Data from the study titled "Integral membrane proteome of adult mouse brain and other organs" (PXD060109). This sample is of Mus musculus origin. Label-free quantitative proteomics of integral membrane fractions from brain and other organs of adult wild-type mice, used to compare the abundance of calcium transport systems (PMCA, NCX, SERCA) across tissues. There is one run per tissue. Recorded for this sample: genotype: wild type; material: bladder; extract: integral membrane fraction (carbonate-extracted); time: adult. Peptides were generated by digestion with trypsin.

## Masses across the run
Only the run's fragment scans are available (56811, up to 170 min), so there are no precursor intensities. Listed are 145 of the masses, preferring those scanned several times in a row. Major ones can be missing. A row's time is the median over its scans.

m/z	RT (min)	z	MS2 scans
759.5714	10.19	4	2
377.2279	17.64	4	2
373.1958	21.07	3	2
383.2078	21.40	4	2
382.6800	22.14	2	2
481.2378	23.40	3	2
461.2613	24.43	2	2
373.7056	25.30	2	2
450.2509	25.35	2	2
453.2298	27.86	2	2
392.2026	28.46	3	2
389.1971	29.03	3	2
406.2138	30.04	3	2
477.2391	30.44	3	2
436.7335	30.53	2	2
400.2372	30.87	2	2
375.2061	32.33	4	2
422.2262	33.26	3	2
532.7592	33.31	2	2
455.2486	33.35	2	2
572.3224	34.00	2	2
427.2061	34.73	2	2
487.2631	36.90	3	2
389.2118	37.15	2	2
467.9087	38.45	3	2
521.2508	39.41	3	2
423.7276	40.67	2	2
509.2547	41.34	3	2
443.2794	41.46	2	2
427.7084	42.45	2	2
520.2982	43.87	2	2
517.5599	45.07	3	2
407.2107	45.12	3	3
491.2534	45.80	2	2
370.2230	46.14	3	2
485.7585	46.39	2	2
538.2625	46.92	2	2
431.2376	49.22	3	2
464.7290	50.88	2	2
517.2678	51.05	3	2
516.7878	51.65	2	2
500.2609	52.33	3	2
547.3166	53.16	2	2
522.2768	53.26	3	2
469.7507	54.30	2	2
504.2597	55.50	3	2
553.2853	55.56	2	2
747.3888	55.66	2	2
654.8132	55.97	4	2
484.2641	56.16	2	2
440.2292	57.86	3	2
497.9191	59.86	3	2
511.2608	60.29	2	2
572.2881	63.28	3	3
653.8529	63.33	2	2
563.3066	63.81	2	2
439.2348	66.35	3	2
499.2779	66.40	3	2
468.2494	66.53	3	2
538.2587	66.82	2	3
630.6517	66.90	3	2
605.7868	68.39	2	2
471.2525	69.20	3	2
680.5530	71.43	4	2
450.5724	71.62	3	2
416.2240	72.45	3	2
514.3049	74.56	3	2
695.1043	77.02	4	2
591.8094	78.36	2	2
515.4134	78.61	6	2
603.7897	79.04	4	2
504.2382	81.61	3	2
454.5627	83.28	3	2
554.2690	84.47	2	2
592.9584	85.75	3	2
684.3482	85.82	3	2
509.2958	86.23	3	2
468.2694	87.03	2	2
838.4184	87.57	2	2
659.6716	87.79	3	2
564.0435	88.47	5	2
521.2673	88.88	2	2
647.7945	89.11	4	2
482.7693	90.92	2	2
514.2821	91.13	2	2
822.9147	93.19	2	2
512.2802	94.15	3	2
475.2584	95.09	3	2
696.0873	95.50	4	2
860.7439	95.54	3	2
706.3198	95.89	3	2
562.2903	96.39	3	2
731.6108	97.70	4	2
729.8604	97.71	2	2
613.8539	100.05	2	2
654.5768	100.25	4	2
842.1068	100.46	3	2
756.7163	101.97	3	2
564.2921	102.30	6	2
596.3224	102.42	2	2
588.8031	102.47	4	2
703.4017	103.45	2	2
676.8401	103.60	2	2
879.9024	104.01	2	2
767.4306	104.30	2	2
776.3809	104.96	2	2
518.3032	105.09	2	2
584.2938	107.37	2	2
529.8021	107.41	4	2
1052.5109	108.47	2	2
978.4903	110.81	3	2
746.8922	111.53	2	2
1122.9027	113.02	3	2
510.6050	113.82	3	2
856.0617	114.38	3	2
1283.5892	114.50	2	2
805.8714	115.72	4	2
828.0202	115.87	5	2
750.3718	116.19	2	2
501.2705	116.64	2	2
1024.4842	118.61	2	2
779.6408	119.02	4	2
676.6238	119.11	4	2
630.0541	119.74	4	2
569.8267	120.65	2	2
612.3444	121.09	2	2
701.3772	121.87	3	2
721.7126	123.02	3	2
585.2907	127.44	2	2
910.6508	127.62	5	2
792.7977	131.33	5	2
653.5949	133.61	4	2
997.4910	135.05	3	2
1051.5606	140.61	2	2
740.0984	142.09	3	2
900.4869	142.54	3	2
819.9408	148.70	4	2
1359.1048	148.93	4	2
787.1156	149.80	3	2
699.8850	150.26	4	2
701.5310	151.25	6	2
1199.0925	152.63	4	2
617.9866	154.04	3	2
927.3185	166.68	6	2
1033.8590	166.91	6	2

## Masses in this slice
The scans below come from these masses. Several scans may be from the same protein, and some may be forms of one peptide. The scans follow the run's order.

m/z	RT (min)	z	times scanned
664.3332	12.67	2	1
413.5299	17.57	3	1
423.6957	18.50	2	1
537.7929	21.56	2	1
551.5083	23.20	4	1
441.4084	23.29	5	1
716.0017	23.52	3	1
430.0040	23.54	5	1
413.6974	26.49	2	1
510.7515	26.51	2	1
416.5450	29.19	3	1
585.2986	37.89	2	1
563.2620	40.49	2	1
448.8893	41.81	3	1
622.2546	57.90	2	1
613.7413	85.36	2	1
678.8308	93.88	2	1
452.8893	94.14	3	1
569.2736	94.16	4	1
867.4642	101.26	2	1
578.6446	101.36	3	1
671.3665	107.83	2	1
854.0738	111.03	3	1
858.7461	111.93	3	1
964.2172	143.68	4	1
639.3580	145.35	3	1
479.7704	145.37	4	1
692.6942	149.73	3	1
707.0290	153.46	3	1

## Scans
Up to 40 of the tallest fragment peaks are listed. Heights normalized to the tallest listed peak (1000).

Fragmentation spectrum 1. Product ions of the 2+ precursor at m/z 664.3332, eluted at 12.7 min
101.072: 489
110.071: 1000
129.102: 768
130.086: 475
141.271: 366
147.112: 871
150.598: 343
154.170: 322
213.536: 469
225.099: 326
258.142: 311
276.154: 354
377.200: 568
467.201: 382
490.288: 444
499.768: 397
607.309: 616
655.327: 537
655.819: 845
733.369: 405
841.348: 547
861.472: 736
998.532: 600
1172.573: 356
Potential peptides:
1. NSQHKQDLTEK, probability 99%
Source protein: Cytoskeleton-associated protein 4 (Ckap4, Q8BMK4)
Identified fragments:
101.072: Q immonium
110.071: H immonium
129.102: y1-H2O
130.086: y1-NH3
147.112: y1
258.142: y2-H2O
276.154: y2
377.200: y3
467.201: b4
490.288: y4
499.768: y8^2
607.309: y10^2
655.327: precursor-H2O^2
655.819: precursor-NH3^2
733.369: y6
861.472: y7
998.532: y8

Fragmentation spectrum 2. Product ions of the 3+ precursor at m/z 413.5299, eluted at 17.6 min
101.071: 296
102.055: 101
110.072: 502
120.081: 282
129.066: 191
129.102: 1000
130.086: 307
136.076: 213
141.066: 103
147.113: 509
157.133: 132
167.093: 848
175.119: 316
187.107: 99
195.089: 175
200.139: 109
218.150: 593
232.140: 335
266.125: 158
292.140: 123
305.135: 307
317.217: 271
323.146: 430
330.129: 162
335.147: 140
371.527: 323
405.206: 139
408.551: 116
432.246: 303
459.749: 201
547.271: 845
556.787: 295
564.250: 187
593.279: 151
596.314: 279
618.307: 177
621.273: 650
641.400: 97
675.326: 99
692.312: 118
Potential peptides:
1. GAH(cam)PSGGADDVAK, probability 45%
2. (cam)-GAHPSGGADDVAK, probability 30%
Positional isomers that this scan does not fully resolve.
Source protein: Cytoskeleton-associated protein 4 (Ckap4, Q8BMK4), if the peptide is right
Identified fragments under the best match:
101.071: a2
110.072: H immonium
129.066: b2
129.102: y1-H2O
130.086: y1-NH3
147.113: y1
200.139: y2-H2O
218.150: y2
266.125: internal AH(cam)
292.140: internal H(cam)P
305.135: b3-H2O
317.217: y3
323.146: b3
330.129: internal DDV
432.246: y4
547.271: y5
564.250: b6
593.279: a7
618.307: y6
621.273: b7
675.326: y7
692.312: b8

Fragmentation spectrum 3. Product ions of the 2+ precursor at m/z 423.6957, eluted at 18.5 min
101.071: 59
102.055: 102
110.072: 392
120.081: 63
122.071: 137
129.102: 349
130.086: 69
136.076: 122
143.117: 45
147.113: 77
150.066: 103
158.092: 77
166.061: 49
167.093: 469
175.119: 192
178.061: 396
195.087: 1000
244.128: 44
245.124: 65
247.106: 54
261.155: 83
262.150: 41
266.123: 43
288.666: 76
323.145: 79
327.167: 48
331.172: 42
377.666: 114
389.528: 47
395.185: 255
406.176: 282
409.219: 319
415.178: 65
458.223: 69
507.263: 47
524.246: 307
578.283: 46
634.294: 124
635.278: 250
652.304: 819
Potential peptides:
1. GHQDFSR, probability 99%
Source protein: Cytoskeleton-associated protein 4 (Ckap4, Q8BMK4)
Identified fragments:
101.071: Q immonium
110.072: H immonium
120.081: F immonium
158.092: y1-NH3
167.093: a2
175.119: y1
195.087: b2
245.124: y2-NH3
262.150: y2
266.123: internal HQ
323.145: b3
395.185: y6^2
409.219: y3
415.178: precursor-NH3^2
524.246: y4
634.294: y5-H2O
635.278: y5-NH3
652.304: y5

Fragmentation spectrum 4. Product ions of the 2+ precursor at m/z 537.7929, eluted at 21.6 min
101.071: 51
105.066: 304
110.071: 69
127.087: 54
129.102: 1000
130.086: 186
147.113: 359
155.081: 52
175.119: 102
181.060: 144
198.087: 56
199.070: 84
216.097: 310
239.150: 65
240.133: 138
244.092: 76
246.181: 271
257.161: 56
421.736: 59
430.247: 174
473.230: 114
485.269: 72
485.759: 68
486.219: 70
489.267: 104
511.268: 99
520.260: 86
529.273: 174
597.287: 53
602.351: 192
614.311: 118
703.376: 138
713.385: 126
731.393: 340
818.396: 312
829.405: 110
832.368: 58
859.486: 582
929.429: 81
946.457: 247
Potential peptides:
1. SQKEINEVK, probability 99%
Source protein: Cytoskeleton-associated protein 4 (Ckap4, Q8BMK4)
Identified fragments:
101.071: Q immonium
129.102: y1-H2O
130.086: y1-NH3
147.113: y1
198.087: b2-H2O
199.070: b2-NH3
216.097: b2
244.092: internal NE
246.181: y2
257.161: internal QK
421.736: y7-NH3^2
430.247: y7^2
473.230: b4
485.269: y8-H2O^2
485.759: y8-NH3^2
486.219: internal EINE
489.267: y4
602.351: y5
713.385: y6-H2O
731.393: y6
829.405: b7
859.486: y7

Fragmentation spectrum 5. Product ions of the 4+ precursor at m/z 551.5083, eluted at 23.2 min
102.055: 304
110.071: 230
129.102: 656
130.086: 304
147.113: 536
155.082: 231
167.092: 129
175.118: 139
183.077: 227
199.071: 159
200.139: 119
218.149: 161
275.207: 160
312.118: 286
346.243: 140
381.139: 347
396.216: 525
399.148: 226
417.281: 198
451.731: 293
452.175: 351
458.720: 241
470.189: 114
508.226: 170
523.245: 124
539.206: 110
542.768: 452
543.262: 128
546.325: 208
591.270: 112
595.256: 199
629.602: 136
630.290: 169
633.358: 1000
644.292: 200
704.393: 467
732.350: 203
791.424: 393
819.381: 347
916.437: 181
Potential peptides: unknown

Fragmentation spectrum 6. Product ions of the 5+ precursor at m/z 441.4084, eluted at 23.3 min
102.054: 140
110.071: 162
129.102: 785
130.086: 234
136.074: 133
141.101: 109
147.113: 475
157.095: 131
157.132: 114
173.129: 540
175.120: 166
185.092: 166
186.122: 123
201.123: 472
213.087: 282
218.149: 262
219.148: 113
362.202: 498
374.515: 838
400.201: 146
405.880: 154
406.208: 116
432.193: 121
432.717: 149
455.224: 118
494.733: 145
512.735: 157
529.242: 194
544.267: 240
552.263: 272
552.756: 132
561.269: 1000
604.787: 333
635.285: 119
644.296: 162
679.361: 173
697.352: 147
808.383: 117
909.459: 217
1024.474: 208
Potential peptides:
1. GGHGAASPSDKGAH(cam)PSGGADDVAK, probability 15%
2. GGH(cam)GAASPSDKGAHPSGGADDVAK, probability 10%
3. GGHGAASPSDK(cam)GAHPSGGADDVAK, probability 5%
4. GGHGAASPSD(cam)KGAHPSGGADDVAK, probability 5%
Positional isomers that this scan does not fully resolve.
Source protein: Cytoskeleton-associated protein 4 (Ckap4, Q8BMK4), if the peptide is right
Identified fragments under the best match:
110.071: H immonium
129.102: y1-H2O
130.086: y1-NH3
147.113: y1
201.123: y2-NH3
218.149: y2
529.242: b18^3
635.285: b8
644.296: b14^2

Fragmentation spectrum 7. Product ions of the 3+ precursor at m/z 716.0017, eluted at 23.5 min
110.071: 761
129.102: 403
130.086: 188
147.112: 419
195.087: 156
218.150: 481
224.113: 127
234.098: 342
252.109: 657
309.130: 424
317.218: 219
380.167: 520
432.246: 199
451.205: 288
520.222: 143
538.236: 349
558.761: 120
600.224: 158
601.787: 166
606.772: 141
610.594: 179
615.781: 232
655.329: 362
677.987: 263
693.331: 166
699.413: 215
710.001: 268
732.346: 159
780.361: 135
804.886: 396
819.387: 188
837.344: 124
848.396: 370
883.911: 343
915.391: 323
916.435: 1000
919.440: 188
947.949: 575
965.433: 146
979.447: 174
Potential peptides:
1. GGHGAASPSDKGAHPSGGADDVAK, probability 99%
Source protein: Cytoskeleton-associated protein 4 (Ckap4, Q8BMK4)
Identified fragments:
110.071: H immonium
129.102: y1-H2O
130.086: y1-NH3
147.112: y1
195.087: internal GH
218.150: y2
224.113: a3
234.098: b3-H2O
252.109: b3
309.130: b4
317.218: y3
380.167: b5
432.246: y4
451.205: b6
520.222: b7-H2O
538.236: b7
606.772: b14-H2O^2
615.781: b14^2
655.329: y14^2
677.987: y22^3
710.001: precursor-H2O^3
732.346: y8
804.886: y17^2
819.387: y9
837.344: b10
848.396: y18^2
883.911: y19^2
915.391: b21^2
916.435: y10
919.440: y20^2
947.949: y21^2
965.433: b11

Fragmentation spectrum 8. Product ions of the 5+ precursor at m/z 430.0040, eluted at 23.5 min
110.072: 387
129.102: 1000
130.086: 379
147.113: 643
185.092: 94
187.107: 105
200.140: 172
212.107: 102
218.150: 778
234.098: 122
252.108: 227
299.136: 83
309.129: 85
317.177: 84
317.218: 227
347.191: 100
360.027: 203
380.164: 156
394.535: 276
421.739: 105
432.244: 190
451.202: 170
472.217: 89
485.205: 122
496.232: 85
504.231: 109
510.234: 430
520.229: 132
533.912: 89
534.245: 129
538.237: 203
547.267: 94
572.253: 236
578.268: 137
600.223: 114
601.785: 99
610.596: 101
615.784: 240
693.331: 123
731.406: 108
Same neutral mass as scan 7, in a different charge state and at about the same time. The peaks in common include that scan's b5, b6, b7, b14^2, y1, y2, y3 and y4.
Potential peptides:
1. GGHGAASPSDKGAHPSGGADDVAK, probability 99%
Source protein: Cytoskeleton-associated protein 4 (Ckap4, Q8BMK4)
Identified fragments:
110.072: H immonium
129.102: y1-H2O
130.086: y1-NH3
147.113: y1
185.092: internal SP
200.140: y2-H2O
218.150: y2
234.098: b3-H2O
252.108: b3
299.136: internal PSGG
309.129: b4
317.218: y3
380.164: b5
432.244: y4
451.202: b6
472.217: b16^3
510.234: b18^3
520.229: b7-H2O
533.912: b19^3
534.245: b19^3 isotope
538.237: b7
547.267: y5
572.253: b20^3
610.596: b21^3
615.784: b14^2

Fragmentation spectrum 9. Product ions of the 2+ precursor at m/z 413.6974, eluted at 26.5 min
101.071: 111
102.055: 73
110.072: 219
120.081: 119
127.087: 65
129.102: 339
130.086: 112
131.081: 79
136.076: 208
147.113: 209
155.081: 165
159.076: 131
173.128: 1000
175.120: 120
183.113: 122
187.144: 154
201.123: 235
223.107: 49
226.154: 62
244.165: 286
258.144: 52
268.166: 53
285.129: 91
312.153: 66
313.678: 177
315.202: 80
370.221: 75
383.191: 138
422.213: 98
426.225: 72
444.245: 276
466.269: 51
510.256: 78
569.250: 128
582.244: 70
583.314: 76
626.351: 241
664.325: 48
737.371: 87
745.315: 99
Potential peptides: no peptide assigned

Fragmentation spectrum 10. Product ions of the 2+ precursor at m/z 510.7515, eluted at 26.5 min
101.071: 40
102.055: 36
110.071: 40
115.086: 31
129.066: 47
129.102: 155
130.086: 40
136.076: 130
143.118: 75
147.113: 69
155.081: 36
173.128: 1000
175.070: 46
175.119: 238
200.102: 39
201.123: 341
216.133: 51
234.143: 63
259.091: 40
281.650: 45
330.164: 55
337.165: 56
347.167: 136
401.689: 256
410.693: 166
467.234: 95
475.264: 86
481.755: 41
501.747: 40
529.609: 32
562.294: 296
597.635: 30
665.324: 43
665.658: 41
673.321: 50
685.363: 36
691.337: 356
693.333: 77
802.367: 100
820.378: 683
Potential peptides:
1. SLEESKGDR, probability 99%
Source protein: Cytoskeleton-associated protein 4 (Ckap4, Q8BMK4)
Identified fragments:
102.055: E immonium
173.128: a2
175.119: y1
201.123: b2
216.133: internal SK
259.091: internal EE
281.650: y5^2
330.164: b3
337.165: y6-H2O^2
347.167: y3
401.689: y7-H2O^2
410.693: y7^2
467.234: y8^2
475.264: y4
501.747: precursor-H2O^2
562.294: y5
673.321: y6-H2O
691.337: y6
802.367: y7-H2O
820.378: y7

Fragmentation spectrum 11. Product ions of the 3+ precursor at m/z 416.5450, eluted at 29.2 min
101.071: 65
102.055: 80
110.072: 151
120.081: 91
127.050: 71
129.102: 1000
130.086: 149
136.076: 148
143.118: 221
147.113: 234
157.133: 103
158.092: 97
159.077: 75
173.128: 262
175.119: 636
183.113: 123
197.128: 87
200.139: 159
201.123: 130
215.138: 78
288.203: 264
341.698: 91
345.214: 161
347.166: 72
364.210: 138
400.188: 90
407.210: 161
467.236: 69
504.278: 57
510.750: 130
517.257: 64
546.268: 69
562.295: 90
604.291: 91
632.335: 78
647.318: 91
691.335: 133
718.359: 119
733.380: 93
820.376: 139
Against scan 10, the neutral mass is about 227.12 Da heavier. Shared peaks include that scan's y1, y3, y5, y6, y7 and y8^2.
Potential peptides:
1. (cam)-VASLEESKGDR, probability 90%
Source protein: Cytoskeleton-associated protein 4 (Ckap4, Q8BMK4)
Identified fragments:
102.055: E immonium
129.102: a1
158.092: y1-NH3
159.077: internal AS
173.128: internal SL-CO
175.119: y1
183.113: internal SL-H2O
200.139: a2
201.123: internal SL
347.166: y3
467.236: y8^2
510.750: y9^2
546.268: y10^2
562.295: y5
691.335: y6
820.376: y7

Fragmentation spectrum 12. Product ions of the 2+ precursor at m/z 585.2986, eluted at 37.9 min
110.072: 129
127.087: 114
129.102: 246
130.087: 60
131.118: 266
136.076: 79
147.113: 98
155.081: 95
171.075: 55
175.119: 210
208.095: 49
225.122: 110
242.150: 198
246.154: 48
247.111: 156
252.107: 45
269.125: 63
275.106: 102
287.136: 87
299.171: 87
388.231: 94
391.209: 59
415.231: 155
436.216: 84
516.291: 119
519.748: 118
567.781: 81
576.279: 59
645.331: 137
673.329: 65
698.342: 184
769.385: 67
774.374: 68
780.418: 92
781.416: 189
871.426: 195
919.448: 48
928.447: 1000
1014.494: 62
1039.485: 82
Potential peptides:
1. LQGPEEQAAAR, probability 99%
Source protein: Protein OS-9 (Os9, Q8K2C7)
Identified fragments:
127.087: internal GP-CO
155.081: internal GP
175.119: y1
225.122: b2-NH3
242.150: b2
246.154: y2
299.171: b3
388.231: y4
436.216: y8^2
516.291: y5
519.748: y10-H2O^2
645.331: y6
774.374: y7
871.426: y8
928.447: y9
1039.485: y10-NH3

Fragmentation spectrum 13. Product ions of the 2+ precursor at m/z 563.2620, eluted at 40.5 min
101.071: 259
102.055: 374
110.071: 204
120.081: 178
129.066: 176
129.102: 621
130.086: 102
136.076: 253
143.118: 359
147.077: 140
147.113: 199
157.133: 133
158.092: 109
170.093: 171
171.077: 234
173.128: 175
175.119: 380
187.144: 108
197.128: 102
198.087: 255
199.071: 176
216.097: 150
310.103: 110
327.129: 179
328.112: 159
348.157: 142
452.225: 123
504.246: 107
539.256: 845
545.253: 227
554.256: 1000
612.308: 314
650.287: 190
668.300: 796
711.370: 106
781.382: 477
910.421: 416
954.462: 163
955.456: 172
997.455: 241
Potential peptides:
1. QSELESNYR, probability 99%
Source protein: Protein OS-9 (Os9, Q8K2C7)
Identified fragments:
101.071: a1
102.055: E immonium
136.076: Y immonium
158.092: y1-NH3
175.119: y1
198.087: b2-H2O
199.071: b2-NH3
216.097: b2
327.129: b3-H2O
328.112: b3-NH3
452.225: y3
539.256: y4
554.256: precursor-H2O^2
650.287: y5-H2O
668.300: y5
781.382: y6
910.421: y7
997.455: y8

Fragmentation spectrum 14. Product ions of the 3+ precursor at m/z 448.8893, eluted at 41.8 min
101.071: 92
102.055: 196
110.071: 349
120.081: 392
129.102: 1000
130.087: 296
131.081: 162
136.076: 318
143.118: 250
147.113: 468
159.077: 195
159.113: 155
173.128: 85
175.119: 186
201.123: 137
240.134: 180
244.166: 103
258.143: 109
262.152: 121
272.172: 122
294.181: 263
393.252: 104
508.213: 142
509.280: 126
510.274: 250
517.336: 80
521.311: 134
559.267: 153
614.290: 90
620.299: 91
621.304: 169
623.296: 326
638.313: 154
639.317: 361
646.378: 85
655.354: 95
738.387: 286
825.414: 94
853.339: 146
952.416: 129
Potential peptides:
1. VGAH(cam)GSEEGAVFK, probability 40%
2. VGAHGSE(cam)EGAVFK, probability 15%
3. VGAHGSEE(cam)GAVFK, probability 15%
Positional isomers that this scan does not fully resolve.
Source protein: Cytoskeleton-associated protein 4 (Ckap4, Q8BMK4), if the peptide is right
Identified fragments under the best match:
102.055: E immonium
110.071: H immonium
120.081: F immonium
129.102: a2
130.087: y1-NH3
147.113: y1
294.181: y2
393.252: y3
521.311: y5
559.267: y10^2
614.290: y12-H2O^2
623.296: y12^2
952.416: b10

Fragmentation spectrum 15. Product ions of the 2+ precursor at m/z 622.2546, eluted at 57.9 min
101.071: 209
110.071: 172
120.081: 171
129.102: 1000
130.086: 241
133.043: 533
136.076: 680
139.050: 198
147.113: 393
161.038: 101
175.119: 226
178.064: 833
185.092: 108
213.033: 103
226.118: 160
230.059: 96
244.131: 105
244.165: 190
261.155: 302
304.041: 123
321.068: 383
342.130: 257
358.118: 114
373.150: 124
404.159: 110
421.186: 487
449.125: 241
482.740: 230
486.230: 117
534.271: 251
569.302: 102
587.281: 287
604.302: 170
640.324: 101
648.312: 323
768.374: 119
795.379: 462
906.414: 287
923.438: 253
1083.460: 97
Potential peptides:
1. C(cam)C(cam)QFNLC(cam)NK, probability 99%
Source protein: CD59A glycoprotein (Cd59a, O55186)
Identified fragments:
101.071: Q immonium
120.081: F immonium
129.102: y1-H2O
130.086: y1-NH3
133.043: a1
147.113: y1
244.131: y2-NH3
261.155: y2
321.068: b2
404.159: y3-NH3
421.186: y3
449.125: b3
534.271: y4
648.312: y5
795.379: y6
906.414: y7-NH3
923.438: y7
1083.460: y8

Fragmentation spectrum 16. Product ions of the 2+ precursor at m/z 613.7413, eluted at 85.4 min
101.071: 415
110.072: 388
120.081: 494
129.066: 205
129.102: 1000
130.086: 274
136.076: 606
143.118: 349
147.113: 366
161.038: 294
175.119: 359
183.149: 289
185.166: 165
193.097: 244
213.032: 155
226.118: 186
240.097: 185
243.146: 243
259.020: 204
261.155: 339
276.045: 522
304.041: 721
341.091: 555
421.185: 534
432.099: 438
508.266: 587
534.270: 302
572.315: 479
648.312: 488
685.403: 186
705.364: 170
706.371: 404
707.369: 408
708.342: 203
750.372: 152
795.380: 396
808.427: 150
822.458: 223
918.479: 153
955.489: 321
Against scan 15, this peptide measures about 17.03 Da lighter. Shared peaks include that scan's y1, y2, y3, y4, y5 and y6. Shifted by that mass: that scan's b3 to 432.099.
Potential peptides:
1. C(cam)C(cam)Q(-nh3)FNLC(cam)NK, probability 90%
Source protein: CD59A glycoprotein (Cd59a, O55186)
Identified fragments:
120.081: F immonium
129.102: y1-H2O
130.086: y1-NH3
147.113: y1
243.146: y2-H2O
261.155: y2
421.185: y3
432.099: b3
534.270: y4
648.312: y5
795.380: y6

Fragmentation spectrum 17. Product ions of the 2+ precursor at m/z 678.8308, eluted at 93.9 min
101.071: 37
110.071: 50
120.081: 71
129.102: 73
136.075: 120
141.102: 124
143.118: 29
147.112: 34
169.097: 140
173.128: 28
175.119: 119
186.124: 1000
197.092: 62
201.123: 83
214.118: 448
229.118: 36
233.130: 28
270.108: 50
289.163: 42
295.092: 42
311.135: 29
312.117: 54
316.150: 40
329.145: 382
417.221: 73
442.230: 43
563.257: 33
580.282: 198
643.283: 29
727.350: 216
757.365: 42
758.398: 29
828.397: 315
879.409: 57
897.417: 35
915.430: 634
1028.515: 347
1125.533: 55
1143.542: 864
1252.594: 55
Potential peptides:
1. NVDLSTFYQNR, probability 99%
Source protein: Mitochondrial import receptor subunit TOM70 (Tomm70, Q9CZW5)
Identified fragments:
101.071: Q immonium
120.081: F immonium
136.075: Y immonium
173.128: internal LS-CO
175.119: y1
186.124: a2
197.092: b2-NH3
201.123: internal LS
214.118: b2
229.118: internal DL
289.163: y2
311.135: b3-H2O
312.117: b3-NH3
316.150: internal DLS
329.145: b3
417.221: y3
442.230: b4
563.257: y4-NH3
580.282: y4
727.350: y5
828.397: y6
897.417: y7-H2O
915.430: y7
1028.515: y8
1125.533: y9-H2O
1143.542: y9

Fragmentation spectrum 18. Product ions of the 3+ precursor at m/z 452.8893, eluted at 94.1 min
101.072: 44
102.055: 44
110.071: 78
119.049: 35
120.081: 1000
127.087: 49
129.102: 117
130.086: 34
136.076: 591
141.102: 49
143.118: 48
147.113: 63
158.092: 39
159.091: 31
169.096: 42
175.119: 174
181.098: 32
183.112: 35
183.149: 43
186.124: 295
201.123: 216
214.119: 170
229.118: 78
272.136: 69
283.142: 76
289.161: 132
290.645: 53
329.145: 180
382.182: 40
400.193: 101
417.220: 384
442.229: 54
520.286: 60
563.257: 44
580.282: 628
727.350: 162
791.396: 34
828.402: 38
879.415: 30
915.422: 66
Same neutral mass as scan 17, at another charge and at about the same time. Shared peaks include that scan's b4, y1, y2, y3, y4, y5, y6 and y7.
Potential peptides:
1. NVDLSTFYQNR, probability 99%
Source protein: Mitochondrial import receptor subunit TOM70 (Tomm70, Q9CZW5)
Identified fragments:
101.072: Q immonium
120.081: F immonium
136.076: Y immonium
158.092: y1-NH3
175.119: y1
183.112: internal LS-H2O
186.124: a2
201.123: internal LS
214.119: b2
229.118: internal DL
272.136: y2-NH3
289.161: y2
290.645: y4^2
329.145: b3
400.193: y3-NH3
417.220: y3
442.229: b4
563.257: y4-NH3
580.282: y4
727.350: y5
828.402: y6
915.422: y7

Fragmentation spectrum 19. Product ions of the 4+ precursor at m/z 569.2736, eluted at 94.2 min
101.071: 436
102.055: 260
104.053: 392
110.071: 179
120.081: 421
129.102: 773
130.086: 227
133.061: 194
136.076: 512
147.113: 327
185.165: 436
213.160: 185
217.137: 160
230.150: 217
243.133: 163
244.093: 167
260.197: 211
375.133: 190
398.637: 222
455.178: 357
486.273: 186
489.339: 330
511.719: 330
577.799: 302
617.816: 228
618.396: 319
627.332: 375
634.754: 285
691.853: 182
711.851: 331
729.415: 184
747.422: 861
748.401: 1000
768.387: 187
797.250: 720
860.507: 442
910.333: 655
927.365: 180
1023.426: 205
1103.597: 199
Potential peptides:
1. QSDC(cam)HGEIIMDQLEETKLK, probability 90%
Source protein: CD59A glycoprotein (Cd59a, O55186)
Identified fragments:
101.071: a1
102.055: E immonium
104.053: M immonium
110.071: H immonium
129.102: y1-H2O
130.086: y1-NH3
147.113: y1
230.150: internal TK
243.133: internal EI
244.093: internal DQ
260.197: y2
375.133: internal MDQ
398.637: b7-H2O^2
455.178: b8-H2O^2
486.273: y8-NH3^2
489.339: y4
511.719: b9-H2O^2
617.816: y10^2
634.754: b11-H2O^2
729.415: y6-H2O
747.422: y6
797.250: b7-NH3
860.507: y7
910.333: b8-NH3
927.365: b8
1023.426: b9-NH3
1103.597: y9

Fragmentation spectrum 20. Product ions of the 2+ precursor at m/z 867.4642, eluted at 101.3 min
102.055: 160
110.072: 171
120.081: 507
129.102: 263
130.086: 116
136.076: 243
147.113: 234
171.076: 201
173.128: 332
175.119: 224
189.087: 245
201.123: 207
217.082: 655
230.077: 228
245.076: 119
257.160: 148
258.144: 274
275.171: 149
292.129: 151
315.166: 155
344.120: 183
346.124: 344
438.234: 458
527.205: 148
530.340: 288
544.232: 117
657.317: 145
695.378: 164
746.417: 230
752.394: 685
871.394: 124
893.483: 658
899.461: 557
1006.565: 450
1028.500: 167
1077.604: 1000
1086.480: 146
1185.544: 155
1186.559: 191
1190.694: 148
Potential peptides:
1. SINDNIAIFTDVQKR, probability 99%
Source protein: Cytoskeleton-associated protein 4 (Ckap4, Q8BMK4)
Identified fragments:
120.081: F immonium
173.128: a2
175.119: y1
189.087: internal TD-CO
201.123: b2
217.082: internal TD
230.077: internal ND
257.160: internal QK
315.166: b3
344.120: internal NDN
438.234: y7-H2O^2
527.205: b5-NH3
530.340: y4
544.232: b5
657.317: b6
746.417: y6
893.483: y7
1006.565: y8
1077.604: y9
1190.694: y10

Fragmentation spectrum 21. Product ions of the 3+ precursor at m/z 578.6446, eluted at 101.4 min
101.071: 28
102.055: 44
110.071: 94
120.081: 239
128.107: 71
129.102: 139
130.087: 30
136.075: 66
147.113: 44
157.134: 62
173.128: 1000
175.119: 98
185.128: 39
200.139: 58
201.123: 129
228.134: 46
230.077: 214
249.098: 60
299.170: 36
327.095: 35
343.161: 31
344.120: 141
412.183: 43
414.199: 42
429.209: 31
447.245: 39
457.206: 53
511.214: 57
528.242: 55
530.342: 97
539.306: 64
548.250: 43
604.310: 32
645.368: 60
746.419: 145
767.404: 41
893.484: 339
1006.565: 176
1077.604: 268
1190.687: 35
The same neutral mass as scan 20, at another charge and at about the same time. Shared peaks include scan 20's b2, y1, y4, y6, y7, y8, y9 and y10.
Potential peptides:
1. SINDNIAIFTDVQKR, probability 99%
Source protein: Cytoskeleton-associated protein 4 (Ckap4, Q8BMK4)
Identified fragments:
101.071: Q immonium
120.081: F immonium
157.134: internal IA-CO
173.128: a2
175.119: y1
185.128: internal IA
200.139: internal IN-CO
201.123: b2
228.134: internal IN
230.077: internal ND
299.170: internal NIA
343.161: internal IND
344.120: internal NDN
412.183: b4-H2O
414.199: internal DNIA
447.245: y7^2
457.206: internal INDN
530.342: y4
539.306: y9^2
645.368: y5
746.419: y6
767.404: y13^2
893.484: y7
1006.565: y8
1077.604: y9
1190.687: y10

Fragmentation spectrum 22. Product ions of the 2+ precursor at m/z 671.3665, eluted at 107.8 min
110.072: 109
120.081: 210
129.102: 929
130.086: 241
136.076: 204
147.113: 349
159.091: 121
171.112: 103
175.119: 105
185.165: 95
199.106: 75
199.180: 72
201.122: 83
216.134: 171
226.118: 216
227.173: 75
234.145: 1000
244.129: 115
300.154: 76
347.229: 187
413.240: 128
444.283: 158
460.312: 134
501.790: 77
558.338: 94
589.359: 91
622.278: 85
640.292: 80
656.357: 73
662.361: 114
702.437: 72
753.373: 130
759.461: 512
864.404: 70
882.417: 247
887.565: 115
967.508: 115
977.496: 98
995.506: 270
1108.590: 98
Potential peptides:
1. (pyro)-QDLDKGLELISK, probability 99%
Source protein: Mitochondrial import receptor subunit TOM70 (Tomm70, Q9CZW5)
Identified fragments:
129.102: y1-H2O
130.086: y1-NH3
147.113: y1
171.112: internal GL
199.180: internal LI-CO
201.122: internal IS
216.134: y2-H2O
227.173: internal LI
234.145: y2
244.129: internal DK
300.154: internal GLE
347.229: y3
413.240: internal GLEL
444.283: y8^2
460.312: y4
501.790: y9^2
558.338: y10^2
589.359: y5
622.278: b6-H2O
640.292: b6
662.361: precursor-H2O^2
702.437: y6
753.373: b7
759.461: y7
864.404: b8-H2O
882.417: b8
887.565: y8
967.508: a9
977.496: b9-H2O
995.506: b9
1108.590: b10

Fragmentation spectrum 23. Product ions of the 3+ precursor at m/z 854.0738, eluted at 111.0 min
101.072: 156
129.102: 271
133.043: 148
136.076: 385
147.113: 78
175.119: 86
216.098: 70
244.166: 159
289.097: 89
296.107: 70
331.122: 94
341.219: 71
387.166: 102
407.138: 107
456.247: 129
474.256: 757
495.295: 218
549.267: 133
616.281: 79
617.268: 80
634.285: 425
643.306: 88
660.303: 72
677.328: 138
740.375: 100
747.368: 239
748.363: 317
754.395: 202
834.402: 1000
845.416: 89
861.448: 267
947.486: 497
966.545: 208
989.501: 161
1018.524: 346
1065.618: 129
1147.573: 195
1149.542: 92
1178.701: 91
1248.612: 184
Potential peptides:
1. AGKYEQAIQC(cam)YTEAISLC(cam)PTEK, probability 99%
Source protein: Mitochondrial import receptor subunit TOM70 (Tomm70, Q9CZW5)
Identified fragments:
101.072: a2
129.102: y1-H2O
133.043: C(cam) immonium
136.076: Y immonium
147.113: y1
289.097: internal QC(cam)
456.247: y4-H2O
474.256: y4
549.267: b5
616.281: y5-H2O
634.285: y5
660.303: b6-NH3
677.328: b6
747.368: y6
748.363: b7
834.402: y7
861.448: b8
947.486: y8
989.501: b9
1018.524: y9
1147.573: y10
1149.542: b10
1248.612: y11

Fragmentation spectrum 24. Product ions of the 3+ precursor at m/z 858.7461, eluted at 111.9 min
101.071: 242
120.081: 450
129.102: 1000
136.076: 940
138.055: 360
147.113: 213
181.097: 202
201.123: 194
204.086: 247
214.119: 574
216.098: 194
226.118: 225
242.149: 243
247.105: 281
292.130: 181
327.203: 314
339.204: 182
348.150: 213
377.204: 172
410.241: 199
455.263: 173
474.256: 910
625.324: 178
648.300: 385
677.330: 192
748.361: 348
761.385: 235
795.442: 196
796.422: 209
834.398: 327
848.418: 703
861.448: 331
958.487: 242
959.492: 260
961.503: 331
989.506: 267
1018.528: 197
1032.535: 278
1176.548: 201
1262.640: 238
Potential peptides: unidentified

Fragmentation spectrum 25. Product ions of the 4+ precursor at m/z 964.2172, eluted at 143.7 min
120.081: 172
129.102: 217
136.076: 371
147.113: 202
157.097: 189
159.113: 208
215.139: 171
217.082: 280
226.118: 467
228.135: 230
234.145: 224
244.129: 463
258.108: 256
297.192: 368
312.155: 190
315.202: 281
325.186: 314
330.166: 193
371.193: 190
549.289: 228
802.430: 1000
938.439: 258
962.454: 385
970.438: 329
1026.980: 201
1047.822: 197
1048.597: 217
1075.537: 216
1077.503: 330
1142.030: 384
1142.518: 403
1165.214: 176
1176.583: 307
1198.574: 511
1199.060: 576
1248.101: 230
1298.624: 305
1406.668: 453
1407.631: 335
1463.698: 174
Potential peptides:
1. IYN(deam)ASRPQDGHRMVQQFQFLGWPMYRDTPVSK, probability 20%
2. GLAEAGFLNDAGFHSTALGPGYDRPFQFDSSVREPK, probability 15%
3. IYNASRPQDGHRMVQ(deam)QFQFLGWPMYRDTPVSK, probability 5%
4. IYNASRPQDGHRMVQQ(deam)FQFLGWPMYRDTPVSK, probability 5%
Source protein: Receptor-type tyrosine-protein phosphatase mu (Ptprm, P28828), if the peptide is right
Identified fragments under the best match:
120.081: F immonium
129.102: y1-H2O
136.076: Y immonium
147.113: y1
234.145: y2
315.202: y3-H2O
802.430: y7
1176.583: y10-NH3

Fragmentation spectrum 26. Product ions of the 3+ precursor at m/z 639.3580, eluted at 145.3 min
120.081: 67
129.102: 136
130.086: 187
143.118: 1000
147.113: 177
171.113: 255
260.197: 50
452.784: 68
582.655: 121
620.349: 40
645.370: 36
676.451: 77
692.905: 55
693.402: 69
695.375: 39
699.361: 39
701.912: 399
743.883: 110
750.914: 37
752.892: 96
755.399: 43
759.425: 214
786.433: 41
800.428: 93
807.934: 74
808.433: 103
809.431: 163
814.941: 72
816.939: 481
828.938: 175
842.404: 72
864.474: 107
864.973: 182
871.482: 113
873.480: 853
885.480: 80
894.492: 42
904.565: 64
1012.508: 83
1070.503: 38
Potential peptides:
1. GLLDDLRNDLDRLFLK, probability 99%
Source protein: Cytoskeleton-associated protein 4 (Ckap4, Q8BMK4)
Identified fragments:
120.081: F immonium
129.102: y1-H2O
130.086: y1-NH3
143.118: a2
147.113: y1
171.113: b2
260.197: y2
452.784: y7^2
582.655: y14^3
620.349: y15^3
645.370: y10^2
676.451: y5
692.905: y11-H2O^2
693.402: y11-NH3^2
701.912: y11^2
750.914: y12-NH3^2
755.399: b13^2
759.425: y12^2
807.934: y13-H2O^2
808.433: y13-NH3^2
816.939: y13^2
828.938: b14^2
864.474: y14-H2O^2
864.973: y14-NH3^2
873.480: y14^2
885.480: b15^2
904.565: y7
1012.508: b9

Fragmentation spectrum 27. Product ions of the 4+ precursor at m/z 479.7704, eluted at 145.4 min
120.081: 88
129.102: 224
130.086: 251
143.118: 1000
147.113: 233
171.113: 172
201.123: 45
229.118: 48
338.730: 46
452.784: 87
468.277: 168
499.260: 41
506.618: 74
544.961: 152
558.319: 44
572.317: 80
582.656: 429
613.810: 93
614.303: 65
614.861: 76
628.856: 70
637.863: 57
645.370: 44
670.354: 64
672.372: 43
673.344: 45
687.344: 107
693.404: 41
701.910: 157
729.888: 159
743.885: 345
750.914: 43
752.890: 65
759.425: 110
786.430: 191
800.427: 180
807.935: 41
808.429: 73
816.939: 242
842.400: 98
Same neutral mass as scan 26, in a different charge state and at about the same time. Shared peaks include scan 26's b2, y1, y7^2, y10^2, y11^2, y12^2, y13^2 and y14^3.
Potential peptides:
1. GLLDDLRNDLDRLFLK, probability 99%
Source protein: Cytoskeleton-associated protein 4 (Ckap4, Q8BMK4)
Identified fragments:
120.081: F immonium
129.102: y1-H2O
130.086: y1-NH3
143.118: a2
147.113: y1
171.113: b2
201.123: internal LD-CO
229.118: internal LD
338.730: y5^2
452.784: y7^2
468.277: y11^3
499.260: internal DLRN
506.618: y12^3
544.961: y13^3
558.319: y9-H2O^2
582.656: y14^3
645.370: y10^2
693.404: y11-NH3^2
701.910: y11^2
750.914: y12-NH3^2
759.425: y12^2
807.935: y13-H2O^2
808.429: y13-NH3^2
816.939: y13^2

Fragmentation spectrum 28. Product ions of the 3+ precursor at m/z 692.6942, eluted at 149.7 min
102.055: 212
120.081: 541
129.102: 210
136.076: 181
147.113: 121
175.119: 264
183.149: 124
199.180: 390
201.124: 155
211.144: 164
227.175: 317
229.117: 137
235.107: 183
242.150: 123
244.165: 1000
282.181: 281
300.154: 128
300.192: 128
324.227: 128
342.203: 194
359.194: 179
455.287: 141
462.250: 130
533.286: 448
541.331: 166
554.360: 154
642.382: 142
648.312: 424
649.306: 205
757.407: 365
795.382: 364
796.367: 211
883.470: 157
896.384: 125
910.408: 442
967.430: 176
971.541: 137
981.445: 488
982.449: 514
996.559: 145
Potential peptides:
1. ILLDLVEEAVADFDAC(pam)IR, probability 70%
Source protein: Mitochondrial import receptor subunit TOM70 (Tomm70, Q9CZW5), if the peptide is right
Identified fragments:
102.055: E immonium
120.081: F immonium
175.119: y1
199.180: a2
201.124: internal LD-CO
227.175: b2
229.117: internal LD
242.150: internal AVA
300.154: internal EAV
342.203: internal LLD
455.287: b4
462.250: y3
533.286: y4
648.312: y5
795.382: y6
910.408: y7
981.445: y8
982.449: y8 isotope
996.559: b9

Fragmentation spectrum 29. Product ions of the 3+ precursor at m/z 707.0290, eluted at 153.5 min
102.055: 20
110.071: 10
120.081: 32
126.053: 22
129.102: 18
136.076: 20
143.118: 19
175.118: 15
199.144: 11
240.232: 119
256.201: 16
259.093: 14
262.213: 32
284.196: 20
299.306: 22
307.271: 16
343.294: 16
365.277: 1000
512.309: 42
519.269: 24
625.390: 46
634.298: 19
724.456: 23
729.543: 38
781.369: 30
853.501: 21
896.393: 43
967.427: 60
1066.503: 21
Potential peptides:
1. (cam)-ILLDLVEEAVADFDAC(cam)IR, probability 70%
Source protein: Mitochondrial import receptor subunit TOM70 (Tomm70, Q9CZW5), if the peptide is right
Identified fragments:
102.055: E immonium
120.081: F immonium
143.118: a1
175.118: y1
256.201: a2
284.196: b2
512.309: b4
519.269: y4
625.390: b5
634.298: y5
724.456: b6
781.369: y6
853.501: b7
896.393: y7
967.427: y8
1066.503: y9

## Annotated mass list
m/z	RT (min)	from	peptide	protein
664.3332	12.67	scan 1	NSQHKQDLTEK	Ckap4
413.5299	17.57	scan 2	GAH(cam)PSGGADDVAK (only a guess)	Ckap4, if the peptide is right
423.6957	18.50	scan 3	GHQDFSR	Ckap4
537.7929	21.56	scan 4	SQKEINEVK	Ckap4
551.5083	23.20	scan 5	no label	-
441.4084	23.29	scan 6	GGHGAASPSDKGAH(cam)PSGGADDVAK (only a guess)	Ckap4, if the peptide is right
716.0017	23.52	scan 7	GGHGAASPSDKGAHPSGGADDVAK	Ckap4
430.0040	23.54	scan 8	GGHGAASPSDKGAHPSGGADDVAK	Ckap4
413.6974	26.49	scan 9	no label	-
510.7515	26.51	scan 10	SLEESKGDR	Ckap4
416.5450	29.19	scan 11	(cam)-VASLEESKGDR	Ckap4
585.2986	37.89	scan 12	LQGPEEQAAAR	Os9
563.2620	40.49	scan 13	QSELESNYR	Os9
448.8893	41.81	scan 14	VGAH(cam)GSEEGAVFK (only a guess)	Ckap4, if the peptide is right
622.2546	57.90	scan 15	C(cam)C(cam)QFNLC(cam)NK	Cd59a
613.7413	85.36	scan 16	C(cam)C(cam)Q(-nh3)FNLC(cam)NK	Cd59a
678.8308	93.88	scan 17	NVDLSTFYQNR	Tomm70
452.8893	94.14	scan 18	NVDLSTFYQNR	Tomm70
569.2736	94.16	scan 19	QSDC(cam)HGEIIMDQLEETKLK	Cd59a
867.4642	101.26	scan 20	SINDNIAIFTDVQKR	Ckap4
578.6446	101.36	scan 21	SINDNIAIFTDVQKR	Ckap4
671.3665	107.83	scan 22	(pyro)-QDLDKGLELISK	Tomm70
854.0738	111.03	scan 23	AGKYEQAIQC(cam)YTEAISLC(cam)PTEK	Tomm70
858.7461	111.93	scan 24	no label	-
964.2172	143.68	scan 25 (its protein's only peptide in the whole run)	IYN(deam)ASRPQDGHRMVQQFQFLGWPMYRDTPVSK (only a guess)	Ptprm, if the peptide is right (rests on one peptide)
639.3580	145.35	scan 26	GLLDDLRNDLDRLFLK	Ckap4
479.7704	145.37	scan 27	GLLDDLRNDLDRLFLK	Ckap4
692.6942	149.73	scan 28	ILLDLVEEAVADFDAC(pam)IR (uncertain)	Tomm70, if the peptide is right
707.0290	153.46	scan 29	(cam)-ILLDLVEEAVADFDAC(cam)IR (uncertain)	Tomm70, if the peptide is right

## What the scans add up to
- Scans 1, 3, 4, 7, 8, 10, 11, 20, 21, 26 and 27: 8 peptides of Cytoskeleton-associated protein 4 (Ckap4, Q8BMK4). These scans cover residues 11-34, 119-125, 157-167, 226-249, 252-262 and 552-567 of its 575 residues. Scans 2, 6 and 14 may belong here too.
- Scans 12 and 13: 2 peptides of Protein OS-9 (Os9, Q8K2C7). These scans cover residues 313-323 and 645-653 of its 672 residues.
- Scans 15, 16 and 19: 2 peptides of CD59A glycoprotein (Cd59a, O55186). These scans cover residues 66-84 and 87-95 of its 123 residues.
- Scans 17, 18, 22 and 23: 3 peptides of Mitochondrial import receptor subunit TOM70 (Tomm70, Q9CZW5). These scans cover residues 130-162 and 528-539 of its 611 residues. Scans 28 and 29 may belong here too.